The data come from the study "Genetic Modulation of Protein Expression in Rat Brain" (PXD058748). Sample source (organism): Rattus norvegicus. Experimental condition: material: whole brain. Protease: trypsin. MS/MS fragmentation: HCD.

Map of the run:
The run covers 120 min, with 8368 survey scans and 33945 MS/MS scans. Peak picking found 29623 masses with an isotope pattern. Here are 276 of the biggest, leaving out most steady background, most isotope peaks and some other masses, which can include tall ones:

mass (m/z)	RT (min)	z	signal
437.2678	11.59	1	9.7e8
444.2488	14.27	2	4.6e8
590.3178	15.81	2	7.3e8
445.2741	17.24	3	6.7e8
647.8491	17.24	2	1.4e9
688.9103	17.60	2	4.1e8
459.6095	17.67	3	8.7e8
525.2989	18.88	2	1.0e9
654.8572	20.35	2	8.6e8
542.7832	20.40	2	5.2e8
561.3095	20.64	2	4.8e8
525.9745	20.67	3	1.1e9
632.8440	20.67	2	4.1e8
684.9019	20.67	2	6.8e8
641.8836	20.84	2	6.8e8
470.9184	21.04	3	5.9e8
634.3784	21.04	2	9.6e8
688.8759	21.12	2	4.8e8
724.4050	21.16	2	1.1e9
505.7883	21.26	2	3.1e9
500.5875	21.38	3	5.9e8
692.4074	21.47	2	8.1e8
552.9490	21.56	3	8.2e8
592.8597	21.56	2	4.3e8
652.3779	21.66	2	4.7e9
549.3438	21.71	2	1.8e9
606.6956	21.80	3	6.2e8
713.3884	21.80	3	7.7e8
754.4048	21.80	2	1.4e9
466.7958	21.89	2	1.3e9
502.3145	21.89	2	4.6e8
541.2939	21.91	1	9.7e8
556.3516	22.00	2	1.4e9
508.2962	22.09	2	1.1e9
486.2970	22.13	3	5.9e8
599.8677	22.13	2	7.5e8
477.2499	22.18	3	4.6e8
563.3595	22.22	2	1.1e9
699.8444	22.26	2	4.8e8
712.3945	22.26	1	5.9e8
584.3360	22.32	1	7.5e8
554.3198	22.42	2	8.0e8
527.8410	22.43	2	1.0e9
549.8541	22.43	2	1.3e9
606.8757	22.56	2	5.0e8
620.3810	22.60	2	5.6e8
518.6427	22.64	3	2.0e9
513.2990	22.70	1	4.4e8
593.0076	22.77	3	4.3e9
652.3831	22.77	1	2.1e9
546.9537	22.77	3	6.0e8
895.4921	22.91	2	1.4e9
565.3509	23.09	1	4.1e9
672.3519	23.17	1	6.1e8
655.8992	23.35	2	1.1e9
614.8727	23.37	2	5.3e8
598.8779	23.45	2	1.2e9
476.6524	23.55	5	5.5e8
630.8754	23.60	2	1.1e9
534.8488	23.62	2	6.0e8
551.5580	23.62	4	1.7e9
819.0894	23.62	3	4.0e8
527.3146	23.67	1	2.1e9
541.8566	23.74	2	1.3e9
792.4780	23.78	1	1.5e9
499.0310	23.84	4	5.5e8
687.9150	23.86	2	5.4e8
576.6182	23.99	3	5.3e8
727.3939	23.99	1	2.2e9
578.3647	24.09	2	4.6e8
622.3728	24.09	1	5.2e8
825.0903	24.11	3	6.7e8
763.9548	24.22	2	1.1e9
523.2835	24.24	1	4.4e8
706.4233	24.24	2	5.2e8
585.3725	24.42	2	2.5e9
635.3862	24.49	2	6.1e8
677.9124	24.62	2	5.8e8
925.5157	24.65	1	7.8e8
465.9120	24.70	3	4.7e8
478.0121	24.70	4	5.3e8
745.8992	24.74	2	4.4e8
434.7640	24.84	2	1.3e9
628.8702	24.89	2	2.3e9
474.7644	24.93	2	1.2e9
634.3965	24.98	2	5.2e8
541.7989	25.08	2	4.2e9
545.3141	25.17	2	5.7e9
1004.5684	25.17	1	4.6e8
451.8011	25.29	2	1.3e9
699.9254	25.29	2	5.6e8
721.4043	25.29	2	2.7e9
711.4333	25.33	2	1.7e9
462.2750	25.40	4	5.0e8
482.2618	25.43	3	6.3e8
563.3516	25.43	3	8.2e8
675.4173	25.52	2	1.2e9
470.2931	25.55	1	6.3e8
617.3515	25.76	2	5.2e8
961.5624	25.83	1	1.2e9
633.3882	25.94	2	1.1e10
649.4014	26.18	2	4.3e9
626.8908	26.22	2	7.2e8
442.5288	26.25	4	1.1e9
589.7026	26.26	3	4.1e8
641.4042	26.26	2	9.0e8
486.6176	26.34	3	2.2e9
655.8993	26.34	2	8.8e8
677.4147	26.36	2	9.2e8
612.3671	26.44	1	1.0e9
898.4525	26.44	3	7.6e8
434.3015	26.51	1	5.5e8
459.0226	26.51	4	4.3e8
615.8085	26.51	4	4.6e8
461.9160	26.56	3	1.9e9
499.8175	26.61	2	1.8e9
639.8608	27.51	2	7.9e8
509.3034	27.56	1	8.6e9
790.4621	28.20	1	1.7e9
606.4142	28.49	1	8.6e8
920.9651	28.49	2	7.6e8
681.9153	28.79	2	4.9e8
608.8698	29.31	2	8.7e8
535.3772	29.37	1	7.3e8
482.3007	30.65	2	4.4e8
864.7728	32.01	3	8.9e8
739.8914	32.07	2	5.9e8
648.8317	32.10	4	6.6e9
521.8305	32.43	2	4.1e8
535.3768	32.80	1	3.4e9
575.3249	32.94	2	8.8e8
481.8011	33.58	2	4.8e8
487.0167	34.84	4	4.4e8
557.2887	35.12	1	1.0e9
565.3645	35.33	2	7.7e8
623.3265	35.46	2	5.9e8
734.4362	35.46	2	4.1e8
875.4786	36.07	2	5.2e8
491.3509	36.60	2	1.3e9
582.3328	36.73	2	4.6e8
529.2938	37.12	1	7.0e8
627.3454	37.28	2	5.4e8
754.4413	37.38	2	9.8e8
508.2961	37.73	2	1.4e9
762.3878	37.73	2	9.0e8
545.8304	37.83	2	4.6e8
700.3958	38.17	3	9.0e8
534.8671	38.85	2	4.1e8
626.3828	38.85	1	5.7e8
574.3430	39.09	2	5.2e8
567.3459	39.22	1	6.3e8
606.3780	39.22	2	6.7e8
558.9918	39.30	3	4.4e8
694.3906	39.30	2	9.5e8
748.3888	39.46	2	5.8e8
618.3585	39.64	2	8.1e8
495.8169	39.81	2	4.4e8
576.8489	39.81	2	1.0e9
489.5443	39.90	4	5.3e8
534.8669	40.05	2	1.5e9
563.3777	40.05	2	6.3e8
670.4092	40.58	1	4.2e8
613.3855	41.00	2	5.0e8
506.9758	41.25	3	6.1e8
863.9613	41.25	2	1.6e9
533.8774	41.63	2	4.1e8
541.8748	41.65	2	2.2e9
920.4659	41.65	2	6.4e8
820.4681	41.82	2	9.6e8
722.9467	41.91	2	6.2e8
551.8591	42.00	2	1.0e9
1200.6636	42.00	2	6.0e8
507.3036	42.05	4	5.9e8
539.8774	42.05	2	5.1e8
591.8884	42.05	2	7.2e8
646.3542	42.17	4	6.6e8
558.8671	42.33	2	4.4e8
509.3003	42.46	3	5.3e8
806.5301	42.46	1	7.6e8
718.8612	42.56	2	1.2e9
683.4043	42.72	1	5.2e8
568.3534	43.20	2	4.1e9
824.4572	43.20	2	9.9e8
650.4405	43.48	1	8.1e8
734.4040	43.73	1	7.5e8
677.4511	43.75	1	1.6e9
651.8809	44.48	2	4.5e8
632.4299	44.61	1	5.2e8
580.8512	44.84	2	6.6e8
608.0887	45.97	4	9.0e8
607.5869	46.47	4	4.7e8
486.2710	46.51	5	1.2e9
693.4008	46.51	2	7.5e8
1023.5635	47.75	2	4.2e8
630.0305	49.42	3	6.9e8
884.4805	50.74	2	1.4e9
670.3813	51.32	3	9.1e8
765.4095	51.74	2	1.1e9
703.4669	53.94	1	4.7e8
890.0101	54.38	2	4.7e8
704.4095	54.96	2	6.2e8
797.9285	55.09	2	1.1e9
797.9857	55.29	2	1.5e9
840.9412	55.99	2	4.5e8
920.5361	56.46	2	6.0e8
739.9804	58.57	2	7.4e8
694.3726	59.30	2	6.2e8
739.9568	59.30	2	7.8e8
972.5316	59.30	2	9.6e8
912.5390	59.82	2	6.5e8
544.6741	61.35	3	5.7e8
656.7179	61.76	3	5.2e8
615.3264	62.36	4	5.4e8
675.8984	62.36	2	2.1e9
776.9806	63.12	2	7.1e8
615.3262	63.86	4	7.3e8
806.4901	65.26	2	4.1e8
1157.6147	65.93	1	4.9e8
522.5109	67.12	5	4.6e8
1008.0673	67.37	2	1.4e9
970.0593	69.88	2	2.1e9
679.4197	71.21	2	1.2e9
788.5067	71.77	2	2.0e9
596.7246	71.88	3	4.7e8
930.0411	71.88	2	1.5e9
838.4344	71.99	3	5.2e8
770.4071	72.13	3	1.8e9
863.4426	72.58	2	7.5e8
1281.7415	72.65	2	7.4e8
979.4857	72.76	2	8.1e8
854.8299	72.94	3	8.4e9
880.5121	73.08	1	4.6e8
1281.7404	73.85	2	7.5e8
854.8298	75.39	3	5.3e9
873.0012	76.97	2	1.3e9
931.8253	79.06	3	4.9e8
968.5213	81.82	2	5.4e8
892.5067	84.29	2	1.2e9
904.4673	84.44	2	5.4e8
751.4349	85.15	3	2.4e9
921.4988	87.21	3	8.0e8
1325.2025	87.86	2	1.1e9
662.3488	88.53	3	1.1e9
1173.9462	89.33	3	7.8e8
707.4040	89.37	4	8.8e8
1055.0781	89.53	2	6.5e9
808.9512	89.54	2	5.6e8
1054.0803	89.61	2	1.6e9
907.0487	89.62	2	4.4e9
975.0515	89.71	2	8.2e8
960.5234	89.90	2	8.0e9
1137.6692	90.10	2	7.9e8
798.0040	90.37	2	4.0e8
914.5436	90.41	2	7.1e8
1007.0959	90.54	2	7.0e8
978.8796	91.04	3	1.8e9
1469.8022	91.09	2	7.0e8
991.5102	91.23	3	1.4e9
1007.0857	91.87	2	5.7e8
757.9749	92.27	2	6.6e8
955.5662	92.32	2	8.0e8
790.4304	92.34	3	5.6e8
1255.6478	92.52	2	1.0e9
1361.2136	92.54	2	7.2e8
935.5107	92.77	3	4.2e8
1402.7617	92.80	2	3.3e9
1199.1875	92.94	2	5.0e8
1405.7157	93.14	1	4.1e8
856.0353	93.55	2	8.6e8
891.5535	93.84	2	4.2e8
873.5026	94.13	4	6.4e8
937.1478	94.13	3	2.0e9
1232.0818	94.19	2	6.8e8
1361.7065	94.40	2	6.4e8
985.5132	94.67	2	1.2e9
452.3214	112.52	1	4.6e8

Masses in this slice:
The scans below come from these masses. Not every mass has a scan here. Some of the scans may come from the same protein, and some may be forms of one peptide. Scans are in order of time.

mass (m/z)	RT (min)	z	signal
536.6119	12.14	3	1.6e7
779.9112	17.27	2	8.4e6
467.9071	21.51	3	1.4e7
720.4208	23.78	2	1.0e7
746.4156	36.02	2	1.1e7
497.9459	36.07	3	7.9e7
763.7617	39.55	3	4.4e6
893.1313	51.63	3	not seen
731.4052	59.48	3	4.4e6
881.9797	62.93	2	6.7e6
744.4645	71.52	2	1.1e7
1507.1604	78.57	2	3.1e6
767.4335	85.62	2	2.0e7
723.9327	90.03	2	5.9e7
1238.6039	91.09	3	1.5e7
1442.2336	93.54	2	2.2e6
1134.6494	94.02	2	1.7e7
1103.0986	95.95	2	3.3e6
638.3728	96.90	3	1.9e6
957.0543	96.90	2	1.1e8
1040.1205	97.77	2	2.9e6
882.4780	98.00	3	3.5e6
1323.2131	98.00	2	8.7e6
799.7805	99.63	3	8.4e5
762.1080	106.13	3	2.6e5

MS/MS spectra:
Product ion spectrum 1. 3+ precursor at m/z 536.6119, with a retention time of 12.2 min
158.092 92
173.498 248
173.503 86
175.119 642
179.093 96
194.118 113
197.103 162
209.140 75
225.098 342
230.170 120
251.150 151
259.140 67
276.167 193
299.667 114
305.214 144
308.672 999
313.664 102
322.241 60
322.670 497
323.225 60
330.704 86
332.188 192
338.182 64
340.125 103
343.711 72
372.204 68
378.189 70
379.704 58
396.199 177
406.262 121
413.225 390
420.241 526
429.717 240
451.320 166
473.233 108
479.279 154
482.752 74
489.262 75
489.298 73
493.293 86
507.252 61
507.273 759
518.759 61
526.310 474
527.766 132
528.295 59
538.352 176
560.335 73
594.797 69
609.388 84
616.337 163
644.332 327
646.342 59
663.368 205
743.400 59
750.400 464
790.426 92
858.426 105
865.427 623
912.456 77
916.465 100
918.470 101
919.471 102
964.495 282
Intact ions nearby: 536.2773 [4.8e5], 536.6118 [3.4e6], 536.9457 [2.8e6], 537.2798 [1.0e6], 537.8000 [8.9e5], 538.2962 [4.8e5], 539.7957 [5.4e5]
First choice: [+304.2071]-DSHVDSHLHTR
How sure: confident
Protein: Aminomethyltransferase (Amt, Q5XI85)
Identified fragments: 158.092 = y1-NH3; 175.119 = y1; 197.103 = int. SH-CO; 225.098 = int. SH; 251.150 = int. HL; 259.140 = y2-NH3; 276.167 = y2; 305.214 = whole tag; 313.664 = b3-H2O 2+; 322.670 = b3 2+; 332.188 = y5 2+; 338.182 = int. SHL; 340.125 = int. DSH; 372.204 = b4 2+; 396.199 = y3-NH3; 413.225 = y3; 420.241 = b1; 429.717 = b5 2+; 473.233 = b6 2+; 479.279 = a2; 482.752 = y8 2+; 489.262 = b2-H2O; 507.273 = b2; 526.310 = y4; 594.797 = y10 2+; 616.337 = a3; 644.332 = b3; 646.342 = y5-NH3; 663.368 = y5; 743.400 = b4; 750.400 = y6; 858.426 = b5; 865.427 = y7; 964.495 = y8

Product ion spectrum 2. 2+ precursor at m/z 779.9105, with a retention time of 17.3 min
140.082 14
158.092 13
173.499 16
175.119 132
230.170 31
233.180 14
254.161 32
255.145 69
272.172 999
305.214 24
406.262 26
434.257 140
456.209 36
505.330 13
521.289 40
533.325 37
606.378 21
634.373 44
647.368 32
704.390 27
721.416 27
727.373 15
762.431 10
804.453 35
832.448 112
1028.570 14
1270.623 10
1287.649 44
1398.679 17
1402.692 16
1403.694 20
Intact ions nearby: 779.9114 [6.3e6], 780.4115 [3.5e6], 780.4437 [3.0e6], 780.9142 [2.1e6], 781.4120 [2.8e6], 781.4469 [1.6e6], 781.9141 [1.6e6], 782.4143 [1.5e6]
First choice: [+304.2071]-EVNGQPVGSDPR
How sure: confident
Protein: MAGUK p55 subfamily member 2 (Mpp2, D3ZAA9)
Identified fragments: 158.092 = y1-NH3; 175.119 = y1; 254.161 = y2-H2O; 255.145 = y2-NH3; 272.172 = y2; 305.214 = whole tag; 406.262 = a1; 434.257 = b1; 456.209 = int. PVGSD; 505.330 = a2; 533.325 = b2; 647.368 = b3; 704.390 = b4; 727.373 = y7; 804.453 = a5; 832.448 = b5; 1028.570 = b7; 1270.623 = b10-NH3; 1287.649 = b10

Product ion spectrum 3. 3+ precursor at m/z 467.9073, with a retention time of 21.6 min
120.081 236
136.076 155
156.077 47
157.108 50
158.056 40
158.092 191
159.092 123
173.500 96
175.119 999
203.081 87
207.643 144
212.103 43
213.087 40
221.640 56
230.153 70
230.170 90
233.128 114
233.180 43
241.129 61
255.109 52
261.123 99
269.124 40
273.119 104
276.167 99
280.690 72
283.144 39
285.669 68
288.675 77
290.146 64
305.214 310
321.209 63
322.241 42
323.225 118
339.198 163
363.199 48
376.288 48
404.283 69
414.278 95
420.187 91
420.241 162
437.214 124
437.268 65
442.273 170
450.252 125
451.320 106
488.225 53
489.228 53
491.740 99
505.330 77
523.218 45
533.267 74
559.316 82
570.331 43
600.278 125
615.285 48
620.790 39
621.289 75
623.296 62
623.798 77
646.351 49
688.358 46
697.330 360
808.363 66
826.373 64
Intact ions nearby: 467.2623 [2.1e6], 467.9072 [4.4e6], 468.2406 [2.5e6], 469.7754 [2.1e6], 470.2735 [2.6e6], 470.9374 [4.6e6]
First choice: [+304.2071]-DREPYFDR
How sure: confident
Protein: YLP motif-containing protein 1 (Ylpm1, A0A0G2JYQ3)
Identified fragments: 120.081 = immonium F; 136.076 = immonium Y; 157.108 = y1-H2O; 158.092 = y1-NH3; 175.119 = y1; 233.128 = int. PY-CO; 261.123 = int. PY; 273.119 = y2-NH3; 288.675 = b2 2+; 290.146 = y2; 305.214 = whole tag; 420.187 = y3-NH3; 420.241 = b1; 437.214 = y3; 491.740 = y7 2+; 523.218 = int. PYFD; 559.316 = b2-NH3; 600.278 = y4; 688.358 = b3-NH3; 697.330 = y5; 808.363 = y6-H2O; 826.373 = y6

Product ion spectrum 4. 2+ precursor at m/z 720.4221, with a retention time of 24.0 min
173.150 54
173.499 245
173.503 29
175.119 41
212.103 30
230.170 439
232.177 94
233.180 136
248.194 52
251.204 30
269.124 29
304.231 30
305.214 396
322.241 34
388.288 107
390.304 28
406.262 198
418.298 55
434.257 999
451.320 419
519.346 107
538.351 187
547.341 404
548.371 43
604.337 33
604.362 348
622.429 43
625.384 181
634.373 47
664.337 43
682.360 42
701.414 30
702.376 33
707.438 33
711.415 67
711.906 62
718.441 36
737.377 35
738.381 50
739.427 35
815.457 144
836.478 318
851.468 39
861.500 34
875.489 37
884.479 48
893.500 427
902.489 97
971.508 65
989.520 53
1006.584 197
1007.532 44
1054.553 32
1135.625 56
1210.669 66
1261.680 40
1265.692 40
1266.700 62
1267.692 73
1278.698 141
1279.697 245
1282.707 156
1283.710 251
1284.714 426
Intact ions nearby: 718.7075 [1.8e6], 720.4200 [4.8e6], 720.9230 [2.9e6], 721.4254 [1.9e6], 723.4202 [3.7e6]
First choice: [+304.2071]-ELGPNSSK[+304.2071]
How sure: confident
Protein: Calpain-1 catalytic subunit (Capn1, P97571)
Identified fragments: 212.103 = int. PN; 269.124 = int. GPN; 305.214 = whole tag; 406.262 = a1; 434.257 = b1; 451.320 = y1; 519.346 = a2; 538.351 = y2; 547.341 = b2; 604.362 = b3; 625.384 = y3; 701.414 = b4; 711.415 = precursor-H2O 2+; 711.906 = precursor-NH3 2+; 739.427 = y4; 815.457 = b5; 836.478 = y5; 875.489 = y6-H2O; 884.479 = b6-H2O; 893.500 = y6; 902.489 = b6; 971.508 = b7-H2O; 989.520 = b7; 1006.584 = y7

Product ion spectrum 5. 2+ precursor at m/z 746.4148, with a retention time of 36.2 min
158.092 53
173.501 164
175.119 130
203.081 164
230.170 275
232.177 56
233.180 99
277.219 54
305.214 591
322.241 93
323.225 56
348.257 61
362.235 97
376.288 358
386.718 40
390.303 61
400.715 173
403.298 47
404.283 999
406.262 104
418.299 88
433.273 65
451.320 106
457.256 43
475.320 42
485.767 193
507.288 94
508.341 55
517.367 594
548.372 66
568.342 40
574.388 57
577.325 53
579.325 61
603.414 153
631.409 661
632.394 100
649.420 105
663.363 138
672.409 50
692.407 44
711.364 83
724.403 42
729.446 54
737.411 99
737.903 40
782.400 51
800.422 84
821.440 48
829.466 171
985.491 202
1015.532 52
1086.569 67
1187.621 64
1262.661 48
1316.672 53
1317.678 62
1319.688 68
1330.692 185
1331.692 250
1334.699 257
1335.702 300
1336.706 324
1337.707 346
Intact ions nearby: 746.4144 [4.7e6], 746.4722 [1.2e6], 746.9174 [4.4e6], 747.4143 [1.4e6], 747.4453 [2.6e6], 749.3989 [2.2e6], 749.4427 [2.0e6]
First choice: [+304.2071]-TAGEHLGVTFR
How sure: confident
Protein: MAGUK p55 subfamily member 2 (Mpp2, D3ZAA9)
Identified fragments: 158.092 = y1-NH3; 175.119 = y1; 305.214 = whole tag; 400.715 = b5 2+; 406.262 = b1; 457.256 = b6 2+; 485.767 = b7 2+; 579.325 = y5; 663.363 = b4; 692.407 = y6; 737.411 = precursor-H2O 2+; 737.903 = precursor-NH3 2+; 800.422 = b5; 829.466 = y7; 1015.532 = y9; 1086.569 = y10

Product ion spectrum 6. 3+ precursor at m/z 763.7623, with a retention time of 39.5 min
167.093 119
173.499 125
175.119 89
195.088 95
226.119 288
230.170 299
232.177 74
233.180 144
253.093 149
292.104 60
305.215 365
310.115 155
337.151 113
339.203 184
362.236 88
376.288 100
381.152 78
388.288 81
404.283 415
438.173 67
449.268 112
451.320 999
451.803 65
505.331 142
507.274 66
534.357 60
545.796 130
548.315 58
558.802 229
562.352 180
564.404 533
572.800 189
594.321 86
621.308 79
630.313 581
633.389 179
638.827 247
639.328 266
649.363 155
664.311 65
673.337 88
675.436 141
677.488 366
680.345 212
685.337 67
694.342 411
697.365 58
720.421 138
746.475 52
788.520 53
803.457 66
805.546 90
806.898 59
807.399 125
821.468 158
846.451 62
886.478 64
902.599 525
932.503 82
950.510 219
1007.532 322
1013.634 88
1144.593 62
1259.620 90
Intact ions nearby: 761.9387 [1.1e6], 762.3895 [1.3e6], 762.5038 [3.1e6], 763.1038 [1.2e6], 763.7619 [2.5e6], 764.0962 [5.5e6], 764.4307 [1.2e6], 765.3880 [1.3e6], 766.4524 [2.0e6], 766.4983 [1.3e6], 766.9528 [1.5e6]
First choice: [+304.2071]-VTQSTEGHDQPQLIK[+304.2071]
How sure: confident
Protein: cGMP-dependent protein kinase 2 (Prkg2, Q64595)
Identified fragments: 167.093 = int. GH-CO; 195.088 = int. GH; 226.119 = int. QP; 253.093 = int. HD; 305.215 = whole tag; 310.115 = int. GHD; 339.203 = int. PQL; 376.288 = a1; 381.152 = int. HDQ; 404.283 = b1; 438.173 = int. GHDQ; 451.320 = y1; 451.803 = y5 2+; 505.331 = b2; 564.404 = y2; 572.800 = b8 2+; 621.308 = b9-H2O 2+; 630.313 = b9 2+; 633.389 = b3; 677.488 = y3; 685.337 = b10-H2O 2+; 694.342 = b10 2+; 720.421 = b4; 788.520 = y4-NH3; 803.457 = b5-H2O; 805.546 = y4; 806.898 = b12 2+; 821.468 = b5; 902.599 = y5; 932.503 = b6-H2O; 950.510 = b6; 1007.532 = b7; 1013.634 = y6-NH3; 1144.593 = b8; 1259.620 = b9

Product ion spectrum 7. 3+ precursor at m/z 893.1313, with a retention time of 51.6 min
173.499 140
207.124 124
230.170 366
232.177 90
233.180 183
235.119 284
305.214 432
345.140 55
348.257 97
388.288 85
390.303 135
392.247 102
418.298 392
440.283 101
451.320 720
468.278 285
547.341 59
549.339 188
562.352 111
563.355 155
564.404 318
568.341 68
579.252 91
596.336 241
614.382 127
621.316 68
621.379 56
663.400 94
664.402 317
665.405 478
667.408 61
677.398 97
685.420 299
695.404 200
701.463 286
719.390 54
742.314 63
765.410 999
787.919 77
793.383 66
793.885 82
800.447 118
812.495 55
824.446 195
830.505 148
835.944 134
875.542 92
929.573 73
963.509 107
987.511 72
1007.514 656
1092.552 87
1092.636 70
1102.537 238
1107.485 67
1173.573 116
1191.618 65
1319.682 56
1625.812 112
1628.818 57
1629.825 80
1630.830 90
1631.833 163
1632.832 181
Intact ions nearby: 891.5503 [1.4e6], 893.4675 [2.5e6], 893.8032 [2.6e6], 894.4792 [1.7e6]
First choice: [+304.2071]-IMQNTDPHSQEYVEHLK[+304.2071]
How sure: confident
Protein: Eukaryotic translation initiation factor 3 subunit C (Eif3c, B5DFC8)
Identified fragments: 305.214 = whole tag; 345.140 = int. SQE; 390.303 = a1; 418.298 = b1; 451.320 = y1; 549.339 = b2; 564.404 = y2; 579.252 = int. PHSQE; 621.316 = b8 2+; 677.398 = b3; 701.463 = y3; 742.314 = int. PHSQEY; 793.383 = b11 2+; 793.885 = b11 2+ M+1; 812.495 = y4-H2O; 830.505 = y4; 835.944 = y11 2+; 929.573 = y5; 1007.514 = b6; 1092.636 = y6

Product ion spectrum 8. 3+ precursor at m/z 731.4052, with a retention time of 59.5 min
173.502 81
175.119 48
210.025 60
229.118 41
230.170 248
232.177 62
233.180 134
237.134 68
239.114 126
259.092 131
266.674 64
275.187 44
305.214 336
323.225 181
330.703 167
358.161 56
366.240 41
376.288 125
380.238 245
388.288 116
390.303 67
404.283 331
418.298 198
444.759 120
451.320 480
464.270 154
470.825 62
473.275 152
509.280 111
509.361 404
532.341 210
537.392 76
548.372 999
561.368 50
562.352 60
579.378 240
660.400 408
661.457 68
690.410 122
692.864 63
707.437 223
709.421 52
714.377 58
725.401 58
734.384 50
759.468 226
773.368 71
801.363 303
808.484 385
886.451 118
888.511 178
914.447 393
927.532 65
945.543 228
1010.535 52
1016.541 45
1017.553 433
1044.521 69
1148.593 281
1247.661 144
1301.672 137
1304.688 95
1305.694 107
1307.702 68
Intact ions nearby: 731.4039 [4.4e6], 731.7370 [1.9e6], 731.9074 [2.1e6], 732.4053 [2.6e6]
First choice: [+304.2071]-VQQVEEMVHTQQK[+304.2071]
How sure: confident
Protein: Palmdelphin (Palmd, Q4KM62)
Identified fragments: 229.118 = int. VE; 237.134 = int. VH; 239.114 = int. HT; 259.092 = int. EE; 305.214 = whole tag; 358.161 = int. VEE; 376.288 = a1; 404.283 = b1; 451.320 = y1; 464.270 = y5-H2O 2+; 473.275 = y5 2+; 532.341 = b2; 561.368 = y2-H2O; 562.352 = y2-NH3; 579.378 = y2; 660.400 = b3; 690.410 = y3-NH3; 692.864 = b9 2+; 707.437 = y3; 725.401 = precursor-H2O 3+; 734.384 = b10-H2O 2+; 759.468 = b4; 808.484 = y4; 886.451 = y12-NH3 2+; 888.511 = b5; 927.532 = y5-H2O; 945.543 = y5; 1017.553 = b6; 1148.593 = b7; 1247.661 = b8; 1304.688 = y8; 1305.694 = y8 M+1

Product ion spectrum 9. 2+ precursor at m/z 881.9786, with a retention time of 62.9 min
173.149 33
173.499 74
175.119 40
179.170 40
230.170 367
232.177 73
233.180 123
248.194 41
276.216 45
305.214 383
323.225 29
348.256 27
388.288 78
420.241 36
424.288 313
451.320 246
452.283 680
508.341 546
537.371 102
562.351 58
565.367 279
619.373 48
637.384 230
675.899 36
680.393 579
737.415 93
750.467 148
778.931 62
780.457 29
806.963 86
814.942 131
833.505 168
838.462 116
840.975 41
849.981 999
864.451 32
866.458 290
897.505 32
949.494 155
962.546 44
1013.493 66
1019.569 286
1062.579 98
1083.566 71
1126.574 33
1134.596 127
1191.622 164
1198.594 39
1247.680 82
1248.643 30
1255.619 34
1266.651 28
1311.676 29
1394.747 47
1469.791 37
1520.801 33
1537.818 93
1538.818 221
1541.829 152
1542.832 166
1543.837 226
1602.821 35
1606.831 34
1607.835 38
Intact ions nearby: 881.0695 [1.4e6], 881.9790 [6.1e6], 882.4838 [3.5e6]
First choice: [+304.2071]-FIDGEM[+15.9949]LEGK[+304.2071]
How sure: confident
Protein: Histone-lysine N-methyltransferase SETD7 (Setd7, A0A8I6A0F7)
Identified fragments: 305.214 = whole tag; 424.288 = a1; 451.320 = y1; 452.283 = b1; 508.341 = y2; 537.371 = a2; 565.367 = b2; 619.373 = y3-H2O; 637.384 = y3; 680.393 = b3; 737.415 = b4; 750.467 = y4; 833.505 = y5-CH4SO; 838.462 = a5; 849.981 = precursor-CH4SO 2+; 866.458 = b5; 897.505 = y5; 949.494 = b6-CH4SO; 962.546 = y6-CH4SO; 1013.493 = b6; 1019.569 = y7-CH4SO; 1062.579 = b7-CH4SO; 1083.566 = y7; 1126.574 = b7; 1134.596 = y8-CH4SO; 1191.622 = b8-CH4SO; 1198.594 = y8; 1247.680 = y9-CH4SO; 1248.643 = b9-CH4SO; 1255.619 = b8; 1311.676 = y9

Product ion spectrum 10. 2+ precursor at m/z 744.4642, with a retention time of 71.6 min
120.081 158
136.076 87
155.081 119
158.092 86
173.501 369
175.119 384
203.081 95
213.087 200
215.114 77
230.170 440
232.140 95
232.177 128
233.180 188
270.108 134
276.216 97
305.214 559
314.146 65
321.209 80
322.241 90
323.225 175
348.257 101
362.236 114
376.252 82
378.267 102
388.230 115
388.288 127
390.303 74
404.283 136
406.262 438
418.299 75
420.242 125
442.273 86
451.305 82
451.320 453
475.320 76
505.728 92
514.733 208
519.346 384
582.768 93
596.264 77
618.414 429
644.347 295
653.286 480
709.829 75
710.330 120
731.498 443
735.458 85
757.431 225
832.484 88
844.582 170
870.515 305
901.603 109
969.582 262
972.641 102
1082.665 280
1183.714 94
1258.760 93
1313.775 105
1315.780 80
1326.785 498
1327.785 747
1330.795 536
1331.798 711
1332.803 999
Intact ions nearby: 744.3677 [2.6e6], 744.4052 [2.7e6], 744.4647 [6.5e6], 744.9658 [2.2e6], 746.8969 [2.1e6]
First choice: [+304.2071]-TLVLIGAQGVGR
How sure: confident
Protein: MAGUK p55 subfamily member 2 (Mpp2, D3ZAA9)
Identified fragments: 158.092 = y1-NH3; 175.119 = y1; 215.114 = y2-NH3; 232.140 = y2; 305.214 = whole tag; 314.146 = int. GAQG; 378.267 = a1; 388.230 = y4; 406.262 = b1; 519.346 = b2; 618.414 = b3; 644.347 = y7; 731.498 = b4; 735.458 = precursor-H2O 2+; 757.431 = y8; 844.582 = b5; 870.515 = y9; 901.603 = b6; 969.582 = y10; 972.641 = b7; 1082.665 = y11

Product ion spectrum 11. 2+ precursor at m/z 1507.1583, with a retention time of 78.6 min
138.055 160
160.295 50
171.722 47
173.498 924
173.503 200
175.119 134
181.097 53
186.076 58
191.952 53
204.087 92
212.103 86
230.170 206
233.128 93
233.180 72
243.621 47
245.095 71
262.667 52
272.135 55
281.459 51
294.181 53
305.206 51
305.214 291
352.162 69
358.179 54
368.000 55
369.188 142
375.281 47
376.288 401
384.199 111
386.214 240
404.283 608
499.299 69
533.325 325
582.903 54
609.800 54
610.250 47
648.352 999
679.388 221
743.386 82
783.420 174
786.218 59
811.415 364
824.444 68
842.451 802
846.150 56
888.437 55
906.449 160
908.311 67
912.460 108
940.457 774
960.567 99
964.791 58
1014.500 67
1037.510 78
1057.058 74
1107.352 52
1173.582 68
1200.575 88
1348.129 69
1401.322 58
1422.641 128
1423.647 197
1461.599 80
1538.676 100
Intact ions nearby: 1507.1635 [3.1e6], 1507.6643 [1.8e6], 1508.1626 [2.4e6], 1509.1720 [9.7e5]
First choice: [+304.2071]-VEDYEPYPDDGMGYGDYPM[+15.9949]LPNR
How sure: confident
Protein: NADH dehydrogenase [ubiquinone] 1 beta subcomplex subunit 8, mitochondrial (Ndufb8, B2RYS8)
Identified fragments: 175.119 = y1; 212.103 = int. PN; 245.095 = int. PM[+15.9949]; 272.135 = y2-NH3; 305.214 = whole tag; 358.179 = int. PM[+15.9949]L; 369.188 = y3-NH3; 376.288 = a1; 386.214 = y3; 404.283 = b1; 499.299 = y4; 533.325 = b2; 648.352 = b3; 679.388 = y6-CH4SO; 743.386 = y6; 783.420 = a4; 811.415 = b4; 842.451 = y7-CH4SO; 906.449 = y7; 912.460 = a5; 940.457 = b5; 1014.500 = y9-CH4SO; 1037.510 = b6; 1200.575 = b7; 1422.641 = y13-CH4SO; 1423.647 = y13-CH4SO M+1

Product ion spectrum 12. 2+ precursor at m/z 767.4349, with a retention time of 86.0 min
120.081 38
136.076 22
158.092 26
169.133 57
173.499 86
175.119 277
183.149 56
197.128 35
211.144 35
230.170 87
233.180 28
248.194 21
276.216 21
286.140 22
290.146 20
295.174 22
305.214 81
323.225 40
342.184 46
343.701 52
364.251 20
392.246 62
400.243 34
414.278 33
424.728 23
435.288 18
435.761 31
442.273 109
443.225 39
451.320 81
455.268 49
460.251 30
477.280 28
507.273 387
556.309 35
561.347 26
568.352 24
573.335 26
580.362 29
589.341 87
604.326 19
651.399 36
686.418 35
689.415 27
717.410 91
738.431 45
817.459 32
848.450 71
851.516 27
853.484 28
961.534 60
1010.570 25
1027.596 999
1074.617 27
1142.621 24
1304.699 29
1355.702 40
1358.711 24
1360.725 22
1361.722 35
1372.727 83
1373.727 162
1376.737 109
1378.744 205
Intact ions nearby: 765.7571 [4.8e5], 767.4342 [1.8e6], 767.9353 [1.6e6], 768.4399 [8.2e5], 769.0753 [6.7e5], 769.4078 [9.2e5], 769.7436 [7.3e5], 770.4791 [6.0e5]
First choice: [+304.2071]-SDPIMLLRER
How sure: fairly confident
Protein: Pyruvate dehydrogenase E1 component subunit alpha, testis-specific form, mitochondrial (Pdha2, Q06437)
Identified fragments: 158.092 = y1-NH3; 175.119 = y1; 183.149 = int. PI-CO; 211.144 = int. PI; 305.214 = whole tag; 342.184 = int. PIM; 364.251 = a1; 392.246 = b1; 455.268 = int. PIML; 507.273 = b2; 568.352 = int. PIMLL; 604.326 = b3; 689.415 = a4; 717.410 = b4; 848.450 = b5; 961.534 = b6; 1074.617 = b7

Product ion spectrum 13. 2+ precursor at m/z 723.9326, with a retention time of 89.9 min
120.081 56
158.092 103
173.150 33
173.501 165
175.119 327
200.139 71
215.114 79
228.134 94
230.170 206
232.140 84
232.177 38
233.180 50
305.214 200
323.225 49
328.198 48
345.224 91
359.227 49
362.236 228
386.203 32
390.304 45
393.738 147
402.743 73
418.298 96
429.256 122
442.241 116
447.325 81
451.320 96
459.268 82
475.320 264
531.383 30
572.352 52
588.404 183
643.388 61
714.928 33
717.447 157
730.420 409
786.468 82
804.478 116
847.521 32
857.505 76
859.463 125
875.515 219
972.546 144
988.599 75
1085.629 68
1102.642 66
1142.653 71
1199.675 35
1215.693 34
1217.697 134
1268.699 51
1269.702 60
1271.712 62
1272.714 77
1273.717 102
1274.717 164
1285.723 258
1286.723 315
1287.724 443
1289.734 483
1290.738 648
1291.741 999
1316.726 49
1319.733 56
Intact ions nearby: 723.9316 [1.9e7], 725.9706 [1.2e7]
First choice: [+304.2071]-GLIESALNLGR
How sure: confident
Protein: Protein RUFY3 (Rufy3, Q5FVJ0)
Identified fragments: 158.092 = y1-NH3; 175.119 = y1; 215.114 = y2-NH3; 232.140 = y2; 305.214 = whole tag; 328.198 = y3-NH3; 345.224 = y3; 362.236 = b1; 386.203 = int. SALN; 442.241 = y4-NH3; 447.325 = a2; 459.268 = y4; 475.320 = b2; 572.352 = y5; 588.404 = b3; 643.388 = y6; 714.928 = precursor-H2O 2+; 717.447 = b4; 730.420 = y7; 786.468 = b5-H2O; 804.478 = b5; 847.521 = a6; 857.505 = b6-H2O; 859.463 = y8; 875.515 = b6; 972.546 = y9; 988.599 = b7; 1085.629 = y10; 1102.642 = b8

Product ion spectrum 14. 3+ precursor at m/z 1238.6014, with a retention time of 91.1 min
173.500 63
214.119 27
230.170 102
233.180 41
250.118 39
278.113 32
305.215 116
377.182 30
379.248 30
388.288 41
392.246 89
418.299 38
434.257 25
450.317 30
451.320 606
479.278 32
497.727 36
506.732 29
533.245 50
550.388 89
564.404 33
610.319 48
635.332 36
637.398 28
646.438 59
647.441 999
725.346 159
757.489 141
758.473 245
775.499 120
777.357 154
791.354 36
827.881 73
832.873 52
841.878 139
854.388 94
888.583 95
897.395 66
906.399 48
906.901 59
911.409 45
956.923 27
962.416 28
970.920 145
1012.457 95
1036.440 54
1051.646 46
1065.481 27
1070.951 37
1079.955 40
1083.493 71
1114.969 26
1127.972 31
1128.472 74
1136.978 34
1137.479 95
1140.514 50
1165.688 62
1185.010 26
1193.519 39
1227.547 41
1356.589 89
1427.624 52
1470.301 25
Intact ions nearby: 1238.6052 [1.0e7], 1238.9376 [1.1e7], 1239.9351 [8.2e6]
First choice: [+304.2071]-SSMDEGTAGSEAMATEEM[+15.9949]SNLVNYIQPVK[+304.2071]
How sure: tentative
Also possible: [+304.2071]-SSMDEGTAGSEAM[+15.9949]ATEEMSNLVNYIQPVK[+304.2071], tentative
The site of the modification is ambiguous.
Protein: 1-phosphatidylinositol 4,5-bisphosphate phosphodiesterase beta-1 (Plcb1, P10687)
Identified fragments, taking the likeliest candidate: 214.119 = int. VN; 250.118 = int. NY-CO; 278.113 = int. NY; 305.215 = whole tag; 377.182 = int. VNY; 392.246 = b1; 451.320 = y1; 479.278 = b2; 550.388 = y2; 610.319 = b3; 647.441 = y3; 725.346 = b4; 757.489 = y4-H2O; 758.473 = y4-NH3; 775.499 = y4; 854.388 = b5; 888.583 = y5; 911.409 = b6; 1012.457 = b7; 1051.646 = y6; 1065.481 = b8-H2O; 1083.493 = b8; 1140.514 = b9; 1165.688 = y7; 1227.547 = b10; 1356.589 = b11; 1427.624 = b12

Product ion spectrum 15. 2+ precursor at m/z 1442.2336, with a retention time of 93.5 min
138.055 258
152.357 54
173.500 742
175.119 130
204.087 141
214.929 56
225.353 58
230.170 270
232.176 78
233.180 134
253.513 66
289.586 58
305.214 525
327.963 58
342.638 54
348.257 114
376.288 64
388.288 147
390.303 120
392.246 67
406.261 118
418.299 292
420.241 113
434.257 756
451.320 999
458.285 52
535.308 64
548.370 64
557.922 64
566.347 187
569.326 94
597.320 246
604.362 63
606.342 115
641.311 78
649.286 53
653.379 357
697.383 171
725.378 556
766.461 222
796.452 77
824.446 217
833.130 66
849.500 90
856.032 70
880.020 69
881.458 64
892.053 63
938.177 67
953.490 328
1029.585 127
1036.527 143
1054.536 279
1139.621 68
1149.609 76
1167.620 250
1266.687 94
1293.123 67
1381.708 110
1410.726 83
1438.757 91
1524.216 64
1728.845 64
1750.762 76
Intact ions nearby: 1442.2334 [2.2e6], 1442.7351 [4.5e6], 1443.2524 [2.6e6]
First choice: [+304.2071]-EYQVETIVDTLC[+57.0215]TNM[+15.9949]LSDK[+304.2071]
How sure: confident
Protein: Cullin-associated NEDD8-dissociated protein 1 (Cand1, P97536)
Identified fragments: 305.214 = whole tag; 406.261 = a1; 434.257 = b1; 451.320 = y1; 566.347 = y2; 569.326 = a2; 597.320 = b2; 653.379 = y3; 697.383 = a3; 725.378 = b3; 766.461 = y4; 796.452 = a4; 824.446 = b4; 849.500 = y5-CH4SO; 953.490 = b5; 1036.527 = b6-H2O; 1054.536 = b6; 1139.621 = a7; 1149.609 = b7-H2O; 1167.620 = b7; 1266.687 = b8; 1381.708 = b9; 1438.757 = y10-CH4SO

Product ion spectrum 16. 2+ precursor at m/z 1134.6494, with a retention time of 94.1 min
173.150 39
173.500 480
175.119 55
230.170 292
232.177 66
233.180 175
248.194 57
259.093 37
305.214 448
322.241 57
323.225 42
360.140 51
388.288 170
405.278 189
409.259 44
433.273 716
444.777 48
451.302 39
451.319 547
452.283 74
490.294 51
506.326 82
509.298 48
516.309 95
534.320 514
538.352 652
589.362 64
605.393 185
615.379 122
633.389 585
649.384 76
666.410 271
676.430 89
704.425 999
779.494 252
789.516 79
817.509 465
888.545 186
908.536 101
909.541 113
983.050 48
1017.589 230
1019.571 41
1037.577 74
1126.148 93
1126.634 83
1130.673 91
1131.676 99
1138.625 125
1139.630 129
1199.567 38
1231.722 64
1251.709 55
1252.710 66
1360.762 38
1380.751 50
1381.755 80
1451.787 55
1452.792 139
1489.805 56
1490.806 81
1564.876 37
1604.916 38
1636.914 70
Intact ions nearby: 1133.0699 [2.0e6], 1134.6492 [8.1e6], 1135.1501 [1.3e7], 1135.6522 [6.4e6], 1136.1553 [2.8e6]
First choice: [+304.2071]-QTVAIAELTEELQSK[+304.2071]
How sure: confident
Protein: cGMP-dependent protein kinase 2 (Prkg2, Q64595)
Identified fragments: 259.093 = int. EE; 305.214 = whole tag; 360.140 = int. TEE; 405.278 = a1; 433.273 = b1; 451.319 = y1; 506.326 = a2; 516.309 = b2-H2O; 534.320 = b2; 538.352 = y2; 605.393 = a3; 615.379 = b3-H2O; 633.389 = b3; 649.384 = y3-NH3; 666.410 = y3; 676.430 = a4; 704.425 = b4; 779.494 = y4; 789.516 = a5; 817.509 = b5; 888.545 = b6; 908.536 = y5; 909.541 = y5 M+1; 1017.589 = b7; 1019.571 = y6-H2O; 1037.577 = y6; 1130.673 = b8; 1131.676 = b8 M+1; 1138.625 = y7; 1139.630 = y7 M+1; 1231.722 = b9; 1251.709 = y8; 1252.710 = y8 M+1; 1360.762 = b10; 1380.751 = y9; 1381.755 = y9 M+1; 1451.787 = y10; 1489.805 = b11; 1490.806 = b11 M+1; 1564.876 = y11

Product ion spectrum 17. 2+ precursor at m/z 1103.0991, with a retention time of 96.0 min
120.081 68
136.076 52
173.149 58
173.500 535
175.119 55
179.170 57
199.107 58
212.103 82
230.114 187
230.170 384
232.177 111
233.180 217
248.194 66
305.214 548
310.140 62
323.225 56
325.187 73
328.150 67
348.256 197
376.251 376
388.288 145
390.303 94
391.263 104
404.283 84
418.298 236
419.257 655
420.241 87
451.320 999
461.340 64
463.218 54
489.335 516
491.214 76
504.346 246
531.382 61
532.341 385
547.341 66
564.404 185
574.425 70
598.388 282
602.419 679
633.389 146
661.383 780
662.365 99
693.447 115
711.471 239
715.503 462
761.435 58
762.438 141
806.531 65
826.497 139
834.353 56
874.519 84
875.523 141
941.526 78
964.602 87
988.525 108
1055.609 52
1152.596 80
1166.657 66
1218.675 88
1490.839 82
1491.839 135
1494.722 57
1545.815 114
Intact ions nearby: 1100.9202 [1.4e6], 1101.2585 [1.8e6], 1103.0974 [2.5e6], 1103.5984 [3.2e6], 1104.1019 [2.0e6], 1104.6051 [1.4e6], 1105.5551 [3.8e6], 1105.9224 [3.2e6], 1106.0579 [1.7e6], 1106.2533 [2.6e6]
First choice: [+304.2071]-NIEPTEYIDDLFK[+304.2071]
How sure: confident
Protein: Rap guanine nucleotide exchange factor 2 (Rapgef2, F1M386)
Identified fragments: 120.081 = immonium F; 136.076 = immonium Y; 305.214 = whole tag; 310.140 = int. EPT-H2O; 328.150 = int. EPT; 391.263 = a1; 419.257 = b1; 451.320 = y1; 491.214 = int. PTEY; 504.346 = a2; 532.341 = b2; 598.388 = y2; 633.389 = a3; 661.383 = b3; 711.471 = y3; 826.497 = y4; 941.526 = y5; 988.525 = b6; 1494.722 = b10

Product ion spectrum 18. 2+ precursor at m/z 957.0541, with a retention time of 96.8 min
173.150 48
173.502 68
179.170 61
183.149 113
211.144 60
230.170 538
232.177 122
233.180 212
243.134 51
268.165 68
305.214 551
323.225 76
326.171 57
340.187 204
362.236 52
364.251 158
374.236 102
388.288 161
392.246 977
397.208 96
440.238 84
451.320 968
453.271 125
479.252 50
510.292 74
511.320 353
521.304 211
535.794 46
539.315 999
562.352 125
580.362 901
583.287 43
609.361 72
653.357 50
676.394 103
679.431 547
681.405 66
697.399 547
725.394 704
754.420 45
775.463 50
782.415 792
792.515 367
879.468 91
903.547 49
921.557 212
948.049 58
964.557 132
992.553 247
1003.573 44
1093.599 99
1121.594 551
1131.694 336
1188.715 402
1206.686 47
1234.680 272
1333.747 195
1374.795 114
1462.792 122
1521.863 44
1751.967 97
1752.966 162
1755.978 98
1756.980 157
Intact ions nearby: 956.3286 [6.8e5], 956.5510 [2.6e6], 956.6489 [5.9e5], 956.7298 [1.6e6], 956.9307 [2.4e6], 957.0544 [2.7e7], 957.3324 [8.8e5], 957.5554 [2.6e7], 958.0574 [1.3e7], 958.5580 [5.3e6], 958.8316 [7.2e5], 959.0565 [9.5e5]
First choice: [+304.2071]-SFWGPLELVEK[+304.2071]
How sure: confident
Protein: Protein RUFY3 (Rufy3, Q5FVJ0)
Identified fragments: 183.149 = int. PL-CO; 211.144 = int. PL; 243.134 = int. LE; 268.165 = int. GPL; 305.214 = whole tag; 340.187 = int. PLE; 364.251 = a1; 392.246 = b1; 397.208 = int. GPLE; 451.320 = y1; 453.271 = int. PLEL; 511.320 = a2; 521.304 = b2-H2O; 539.315 = b2; 562.352 = y2-H2O; 580.362 = y2; 679.431 = y3; 697.399 = a3; 725.394 = b3; 754.420 = a4; 782.415 = b4; 792.515 = y4; 879.468 = b5; 903.547 = y5-H2O; 921.557 = y5; 948.049 = precursor-H2O 2+; 964.557 = a6; 992.553 = b6; 1093.599 = a7; 1121.594 = b7; 1131.694 = y7; 1188.715 = y8; 1206.686 = a8; 1234.680 = b8; 1333.747 = b9; 1374.795 = y9; 1462.792 = b10; 1521.863 = y10

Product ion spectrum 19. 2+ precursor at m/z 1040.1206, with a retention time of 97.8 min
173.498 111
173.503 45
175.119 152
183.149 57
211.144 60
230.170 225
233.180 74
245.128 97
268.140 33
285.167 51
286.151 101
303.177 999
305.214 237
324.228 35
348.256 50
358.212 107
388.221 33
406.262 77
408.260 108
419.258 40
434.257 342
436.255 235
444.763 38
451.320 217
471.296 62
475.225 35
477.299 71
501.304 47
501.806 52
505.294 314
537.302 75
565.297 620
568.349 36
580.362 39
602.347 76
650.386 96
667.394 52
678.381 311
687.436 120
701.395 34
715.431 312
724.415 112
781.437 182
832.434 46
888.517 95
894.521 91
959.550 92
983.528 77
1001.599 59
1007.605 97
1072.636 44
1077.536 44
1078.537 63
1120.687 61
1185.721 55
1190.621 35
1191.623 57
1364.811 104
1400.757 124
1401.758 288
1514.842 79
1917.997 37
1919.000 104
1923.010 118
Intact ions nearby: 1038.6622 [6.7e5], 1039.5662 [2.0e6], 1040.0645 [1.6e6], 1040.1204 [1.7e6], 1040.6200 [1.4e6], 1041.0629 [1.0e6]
First choice: [+304.2071]-EAPLPFILLGGSEK[+304.2071]
How sure: confident
Protein: Rap guanine nucleotide exchange factor 2 (Rapgef2, F1M386)
Identified fragments: 305.214 = whole tag; 358.212 = int. LPF; 406.262 = a1; 434.257 = b1; 451.320 = y1; 471.296 = int. LPFI; 477.299 = a2; 505.294 = b2; 568.349 = int. PLPFI; 580.362 = y2; 602.347 = b3; 667.394 = y3; 687.436 = a4; 715.431 = b4; 724.415 = y4; 781.437 = y5; 894.521 = y6; 959.550 = b6; 1007.605 = y7; 1072.636 = b7; 1120.687 = y8; 1185.721 = b8; 1364.811 = y10
Another precursor seems to contribute: [+304.2071]-MELPIISSAMLIGDQR, charge 2, m/z 1039.57; its peaks: 175.119 = y1; 303.177 = y2; 475.225 = y4; 565.297 = b2; 678.381 = b3; 701.395 = y6; 832.434 = y7; 888.517 = b5; 1001.599 = b6; 1077.536 = y10; 1190.621 = y11; 1400.757 = y13

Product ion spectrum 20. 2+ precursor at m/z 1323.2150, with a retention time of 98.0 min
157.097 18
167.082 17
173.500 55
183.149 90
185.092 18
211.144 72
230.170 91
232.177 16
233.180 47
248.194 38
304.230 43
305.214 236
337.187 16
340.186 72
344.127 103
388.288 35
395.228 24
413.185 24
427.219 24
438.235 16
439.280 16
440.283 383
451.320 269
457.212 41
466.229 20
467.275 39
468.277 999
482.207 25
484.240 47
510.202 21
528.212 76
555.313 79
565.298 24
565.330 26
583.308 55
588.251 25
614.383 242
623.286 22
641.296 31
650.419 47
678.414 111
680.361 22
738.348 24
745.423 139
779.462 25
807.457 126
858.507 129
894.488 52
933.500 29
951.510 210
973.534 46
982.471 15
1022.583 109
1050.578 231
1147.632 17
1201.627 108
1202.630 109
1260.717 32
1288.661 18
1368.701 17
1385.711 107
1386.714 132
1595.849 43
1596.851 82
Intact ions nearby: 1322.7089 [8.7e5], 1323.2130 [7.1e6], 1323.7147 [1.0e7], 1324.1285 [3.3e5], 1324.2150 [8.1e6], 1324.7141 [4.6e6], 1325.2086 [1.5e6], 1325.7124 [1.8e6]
First choice: [+304.2071]-YPLESGVPLPSPMDLMYK[+304.2071]
How sure: confident
Protein: 1-phosphatidylinositol 4,5-bisphosphate phosphodiesterase beta-1 (Plcb1, P10687)
Identified fragments: 157.097 = int. GV; 167.082 = int. PS-H2O; 183.149 = int. PL-CO; 185.092 = int. PS; 211.144 = int. PL; 305.214 = whole tag; 340.186 = int. PLE; 344.127 = int. PMD; 395.228 = int. PLPS; 413.185 = int. PSPM; 427.219 = int. PLES; 440.283 = a1; 451.320 = y1; 457.212 = int. PMDL; 468.277 = b1; 484.240 = int. PLESG; 528.212 = int. PSPMD; 565.330 = b2; 583.308 = int. PLESGV; 588.251 = int. PMDLM; 614.383 = y2; 641.296 = int. PSPMDL; 650.419 = a3; 678.414 = b3; 745.423 = y3; 779.462 = a4; 807.457 = b4; 858.507 = y4; 894.488 = b5; 933.500 = b6-H2O; 951.510 = b6; 973.534 = y5; 1022.583 = a7; 1050.578 = b7; 1147.632 = b8; 1201.627 = y7; 1202.630 = y7 M+1; 1260.717 = b9; 1288.661 = y8; 1385.711 = y9; 1386.714 = y9 M+1; 1595.849 = y11; 1596.851 = y11 M+1

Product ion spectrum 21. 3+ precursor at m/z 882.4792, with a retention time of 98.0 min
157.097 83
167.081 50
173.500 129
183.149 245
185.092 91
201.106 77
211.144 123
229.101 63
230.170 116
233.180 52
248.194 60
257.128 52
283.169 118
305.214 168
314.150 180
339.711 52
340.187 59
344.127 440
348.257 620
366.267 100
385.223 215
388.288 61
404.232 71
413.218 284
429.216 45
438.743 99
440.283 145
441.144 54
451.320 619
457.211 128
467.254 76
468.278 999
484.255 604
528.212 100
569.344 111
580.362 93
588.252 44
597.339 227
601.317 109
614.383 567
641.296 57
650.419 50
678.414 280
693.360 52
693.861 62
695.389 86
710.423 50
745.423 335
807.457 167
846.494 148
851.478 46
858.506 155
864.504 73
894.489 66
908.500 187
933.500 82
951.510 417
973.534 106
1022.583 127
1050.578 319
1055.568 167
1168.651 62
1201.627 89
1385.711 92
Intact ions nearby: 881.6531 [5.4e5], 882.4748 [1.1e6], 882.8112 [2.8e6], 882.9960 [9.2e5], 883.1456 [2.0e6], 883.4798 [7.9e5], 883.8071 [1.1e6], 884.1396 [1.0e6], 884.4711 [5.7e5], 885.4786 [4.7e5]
Same neutral mass as scan 20, in a different charge state and at about the same time. Recurring here: scan 20's b7, y1, y2, y3, y4, y5, y7 and y9.
First choice: [+304.2071]-YPLESGVPLPSPMDLMYK[+304.2071]
How sure: confident
Protein: 1-phosphatidylinositol 4,5-bisphosphate phosphodiesterase beta-1 (Plcb1, P10687)
Identified fragments: 157.097 = int. GV; 167.081 = int. PS-H2O; 183.149 = int. PL-CO; 185.092 = int. PS; 201.106 = int. PM-CO; 211.144 = int. PL; 229.101 = int. PM; 305.214 = whole tag; 340.187 = int. PLE; 344.127 = int. PMD; 440.283 = a1; 451.320 = y1; 457.211 = int. PMDL; 468.278 = b1; 528.212 = int. PSPMD; 588.252 = int. PMDLM; 601.317 = y7 2+; 614.383 = y2; 641.296 = int. PSPMDL; 650.419 = a3; 678.414 = b3; 693.360 = y9 2+; 693.861 = y9 2+ M+1; 745.423 = y3; 807.457 = b4; 858.506 = y4; 894.489 = b5; 933.500 = b6-H2O; 951.510 = b6; 973.534 = y5; 1022.583 = a7; 1050.578 = b7; 1201.627 = y7; 1385.711 = y9

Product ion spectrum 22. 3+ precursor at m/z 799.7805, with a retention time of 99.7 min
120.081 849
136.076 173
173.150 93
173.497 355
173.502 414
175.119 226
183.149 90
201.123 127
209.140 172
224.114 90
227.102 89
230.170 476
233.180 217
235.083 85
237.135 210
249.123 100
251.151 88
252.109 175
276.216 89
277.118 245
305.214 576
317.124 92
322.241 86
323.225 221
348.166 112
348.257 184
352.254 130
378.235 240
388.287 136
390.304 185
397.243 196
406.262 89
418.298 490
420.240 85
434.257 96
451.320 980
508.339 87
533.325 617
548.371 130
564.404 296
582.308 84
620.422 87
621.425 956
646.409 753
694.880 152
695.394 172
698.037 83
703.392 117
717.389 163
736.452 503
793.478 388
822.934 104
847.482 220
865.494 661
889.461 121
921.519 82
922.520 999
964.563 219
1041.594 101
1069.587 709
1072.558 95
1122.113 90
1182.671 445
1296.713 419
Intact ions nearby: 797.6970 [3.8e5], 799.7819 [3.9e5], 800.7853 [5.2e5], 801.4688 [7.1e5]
First choice: [+304.2071]-LDIFEFLNHVEDGLK[+304.2071]
How sure: confident
Protein: Cullin-associated NEDD8-dissociated protein 1 (Cand1, P97536)
Identified fragments: 120.081 = immonium F; 209.140 = int. HV-CO; 224.114 = int. NH-CO; 237.135 = int. HV; 249.123 = int. FE-CO; 252.109 = int. NH; 277.118 = int. FE; 305.214 = whole tag; 390.304 = a1; 418.298 = b1; 451.320 = y1; 533.325 = b2; 564.404 = y2; 621.425 = y3; 646.409 = b3; 717.389 = b9 2+; 736.452 = y4; 793.478 = b4; 822.934 = b11-NH3 2+; 847.482 = y5-H2O; 865.494 = y5; 922.520 = b5; 964.563 = y6; 1041.594 = a6; 1069.587 = b6; 1182.671 = b7; 1296.713 = b8

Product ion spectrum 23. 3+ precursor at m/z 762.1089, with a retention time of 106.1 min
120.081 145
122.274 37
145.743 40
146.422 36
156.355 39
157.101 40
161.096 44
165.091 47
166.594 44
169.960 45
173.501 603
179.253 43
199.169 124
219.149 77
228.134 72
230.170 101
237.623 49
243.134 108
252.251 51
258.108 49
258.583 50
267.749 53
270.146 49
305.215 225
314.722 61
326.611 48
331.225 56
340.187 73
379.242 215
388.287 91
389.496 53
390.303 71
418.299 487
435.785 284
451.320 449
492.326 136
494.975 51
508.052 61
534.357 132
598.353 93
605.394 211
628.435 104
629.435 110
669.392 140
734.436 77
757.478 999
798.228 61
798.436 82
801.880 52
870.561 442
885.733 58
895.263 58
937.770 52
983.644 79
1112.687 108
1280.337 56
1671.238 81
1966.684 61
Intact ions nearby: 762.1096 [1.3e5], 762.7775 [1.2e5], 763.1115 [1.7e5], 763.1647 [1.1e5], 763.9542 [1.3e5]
First choice: [+304.2071]-LPLEILEFVQEAM[+15.9949]K[+304.2071]
How sure: confident
Protein: 1-phosphatidylinositol 4,5-bisphosphate phosphodiesterase beta-1 (Plcb1, P10687)
Identified fragments: 120.081 = immonium F; 228.134 = int. VQ; 243.134 = int. LE; 258.108 = int. QE; 305.215 = whole tag; 340.187 = int. PLE; 390.303 = a1; 418.299 = b1; 451.320 = y1; 534.357 = y2-CH4SO; 598.353 = y2; 605.394 = y3-CH4SO; 628.435 = b3; 669.392 = y3; 734.436 = y4-CH4SO; 757.478 = b4; 798.436 = y4; 870.561 = b5; 983.644 = b6; 1112.687 = b7

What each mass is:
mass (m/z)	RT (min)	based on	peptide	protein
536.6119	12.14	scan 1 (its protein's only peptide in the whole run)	[+304.2071]-DSHVDSHLHTR	Amt (rests on one peptide)
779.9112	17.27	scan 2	[+304.2071]-EVNGQPVGSDPR	Mpp2
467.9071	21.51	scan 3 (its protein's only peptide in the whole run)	[+304.2071]-DREPYFDR	Ylpm1 (rests on one peptide)
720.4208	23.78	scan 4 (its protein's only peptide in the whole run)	[+304.2071]-ELGPNSSK[+304.2071]	Capn1 (rests on one peptide)
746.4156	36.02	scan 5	[+304.2071]-TAGEHLGVTFR	Mpp2
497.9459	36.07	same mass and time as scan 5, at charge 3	[+304.2071]-TAGEHLGVTFR	Mpp2
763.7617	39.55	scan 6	[+304.2071]-VTQSTEGHDQPQLIK[+304.2071]	Prkg2
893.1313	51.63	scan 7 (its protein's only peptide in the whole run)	[+304.2071]-IMQNTDPHSQEYVEHLK[+304.2071]	Eif3c (rests on one peptide)
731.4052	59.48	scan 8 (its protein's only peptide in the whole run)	[+304.2071]-VQQVEEMVHTQQK[+304.2071]	Palmd (rests on one peptide)
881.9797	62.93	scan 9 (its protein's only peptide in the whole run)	[+304.2071]-FIDGEM[+15.9949]LEGK[+304.2071]	Setd7 (rests on one peptide)
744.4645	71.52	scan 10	[+304.2071]-TLVLIGAQGVGR	Mpp2
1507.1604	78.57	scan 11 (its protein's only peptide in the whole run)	[+304.2071]-VEDYEPYPDDGMGYGDYPM[+15.9949]LPNR	Ndufb8 (rests on one peptide)
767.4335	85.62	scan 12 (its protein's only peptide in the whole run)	[+304.2071]-SDPIMLLRER	Pdha2 (rests on one peptide)
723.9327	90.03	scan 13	[+304.2071]-GLIESALNLGR	Rufy3
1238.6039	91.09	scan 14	[+304.2071]-SSMDEGTAGSEAMATEEM[+15.9949]SNLVNYIQPVK[+304.2071] (site uncertain)	Plcb1
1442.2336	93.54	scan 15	[+304.2071]-EYQVETIVDTLC[+57.0215]TNM[+15.9949]LSDK[+304.2071]	Cand1
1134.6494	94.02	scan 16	[+304.2071]-QTVAIAELTEELQSK[+304.2071]	Prkg2
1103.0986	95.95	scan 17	[+304.2071]-NIEPTEYIDDLFK[+304.2071]	Rapgef2
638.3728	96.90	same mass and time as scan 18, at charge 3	[+304.2071]-SFWGPLELVEK[+304.2071]	Rufy3
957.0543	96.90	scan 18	[+304.2071]-SFWGPLELVEK[+304.2071]	Rufy3
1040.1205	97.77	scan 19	[+304.2071]-EAPLPFILLGGSEK[+304.2071]	Rapgef2
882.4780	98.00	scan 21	[+304.2071]-YPLESGVPLPSPMDLMYK[+304.2071]	Plcb1
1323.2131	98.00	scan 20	[+304.2071]-YPLESGVPLPSPMDLMYK[+304.2071]	Plcb1
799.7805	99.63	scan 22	[+304.2071]-LDIFEFLNHVEDGLK[+304.2071]	Cand1
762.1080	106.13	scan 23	[+304.2071]-LPLEILEFVQEAM[+15.9949]K[+304.2071]	Plcb1

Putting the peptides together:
- Scans 2, 5 and 10: 3 peptides of MAGUK p55 subfamily member 2 (Mpp2, D3ZAA9). These scans cover residues 146-156, 187-198 and 352-363 of its 552 residues.
- Scans 6 and 16: 2 peptides of cGMP-dependent protein kinase 2 (Prkg2, Q64595). These scans cover residues 61-75 and 333-347 of its 762 residues.
- Scans 13 and 18: 2 peptides of Protein RUFY3 (Rufy3, Q5FVJ0). These scans cover residues 82-92 and 128-138 of its 469 residues.
- Scans 14, 20, 21 and 23: 3 peptides of 1-phosphatidylinositol 4,5-bisphosphate phosphodiesterase beta-1 (Plcb1, P10687). These scans cover residues 444-461, 523-551 and 1157-1170 of its 1216 residues.
- Scans 15 and 22: 2 peptides of Cullin-associated NEDD8-dissociated protein 1 (Cand1, P97536). These scans cover residues 81-99 and 1100-1114 of its 1230 residues.
- Scans 17 and 19: 2 peptides of Rap guanine nucleotide exchange factor 2 (Rapgef2, F1M386). These scans cover residues 394-407 and 735-747 of its 1496 residues.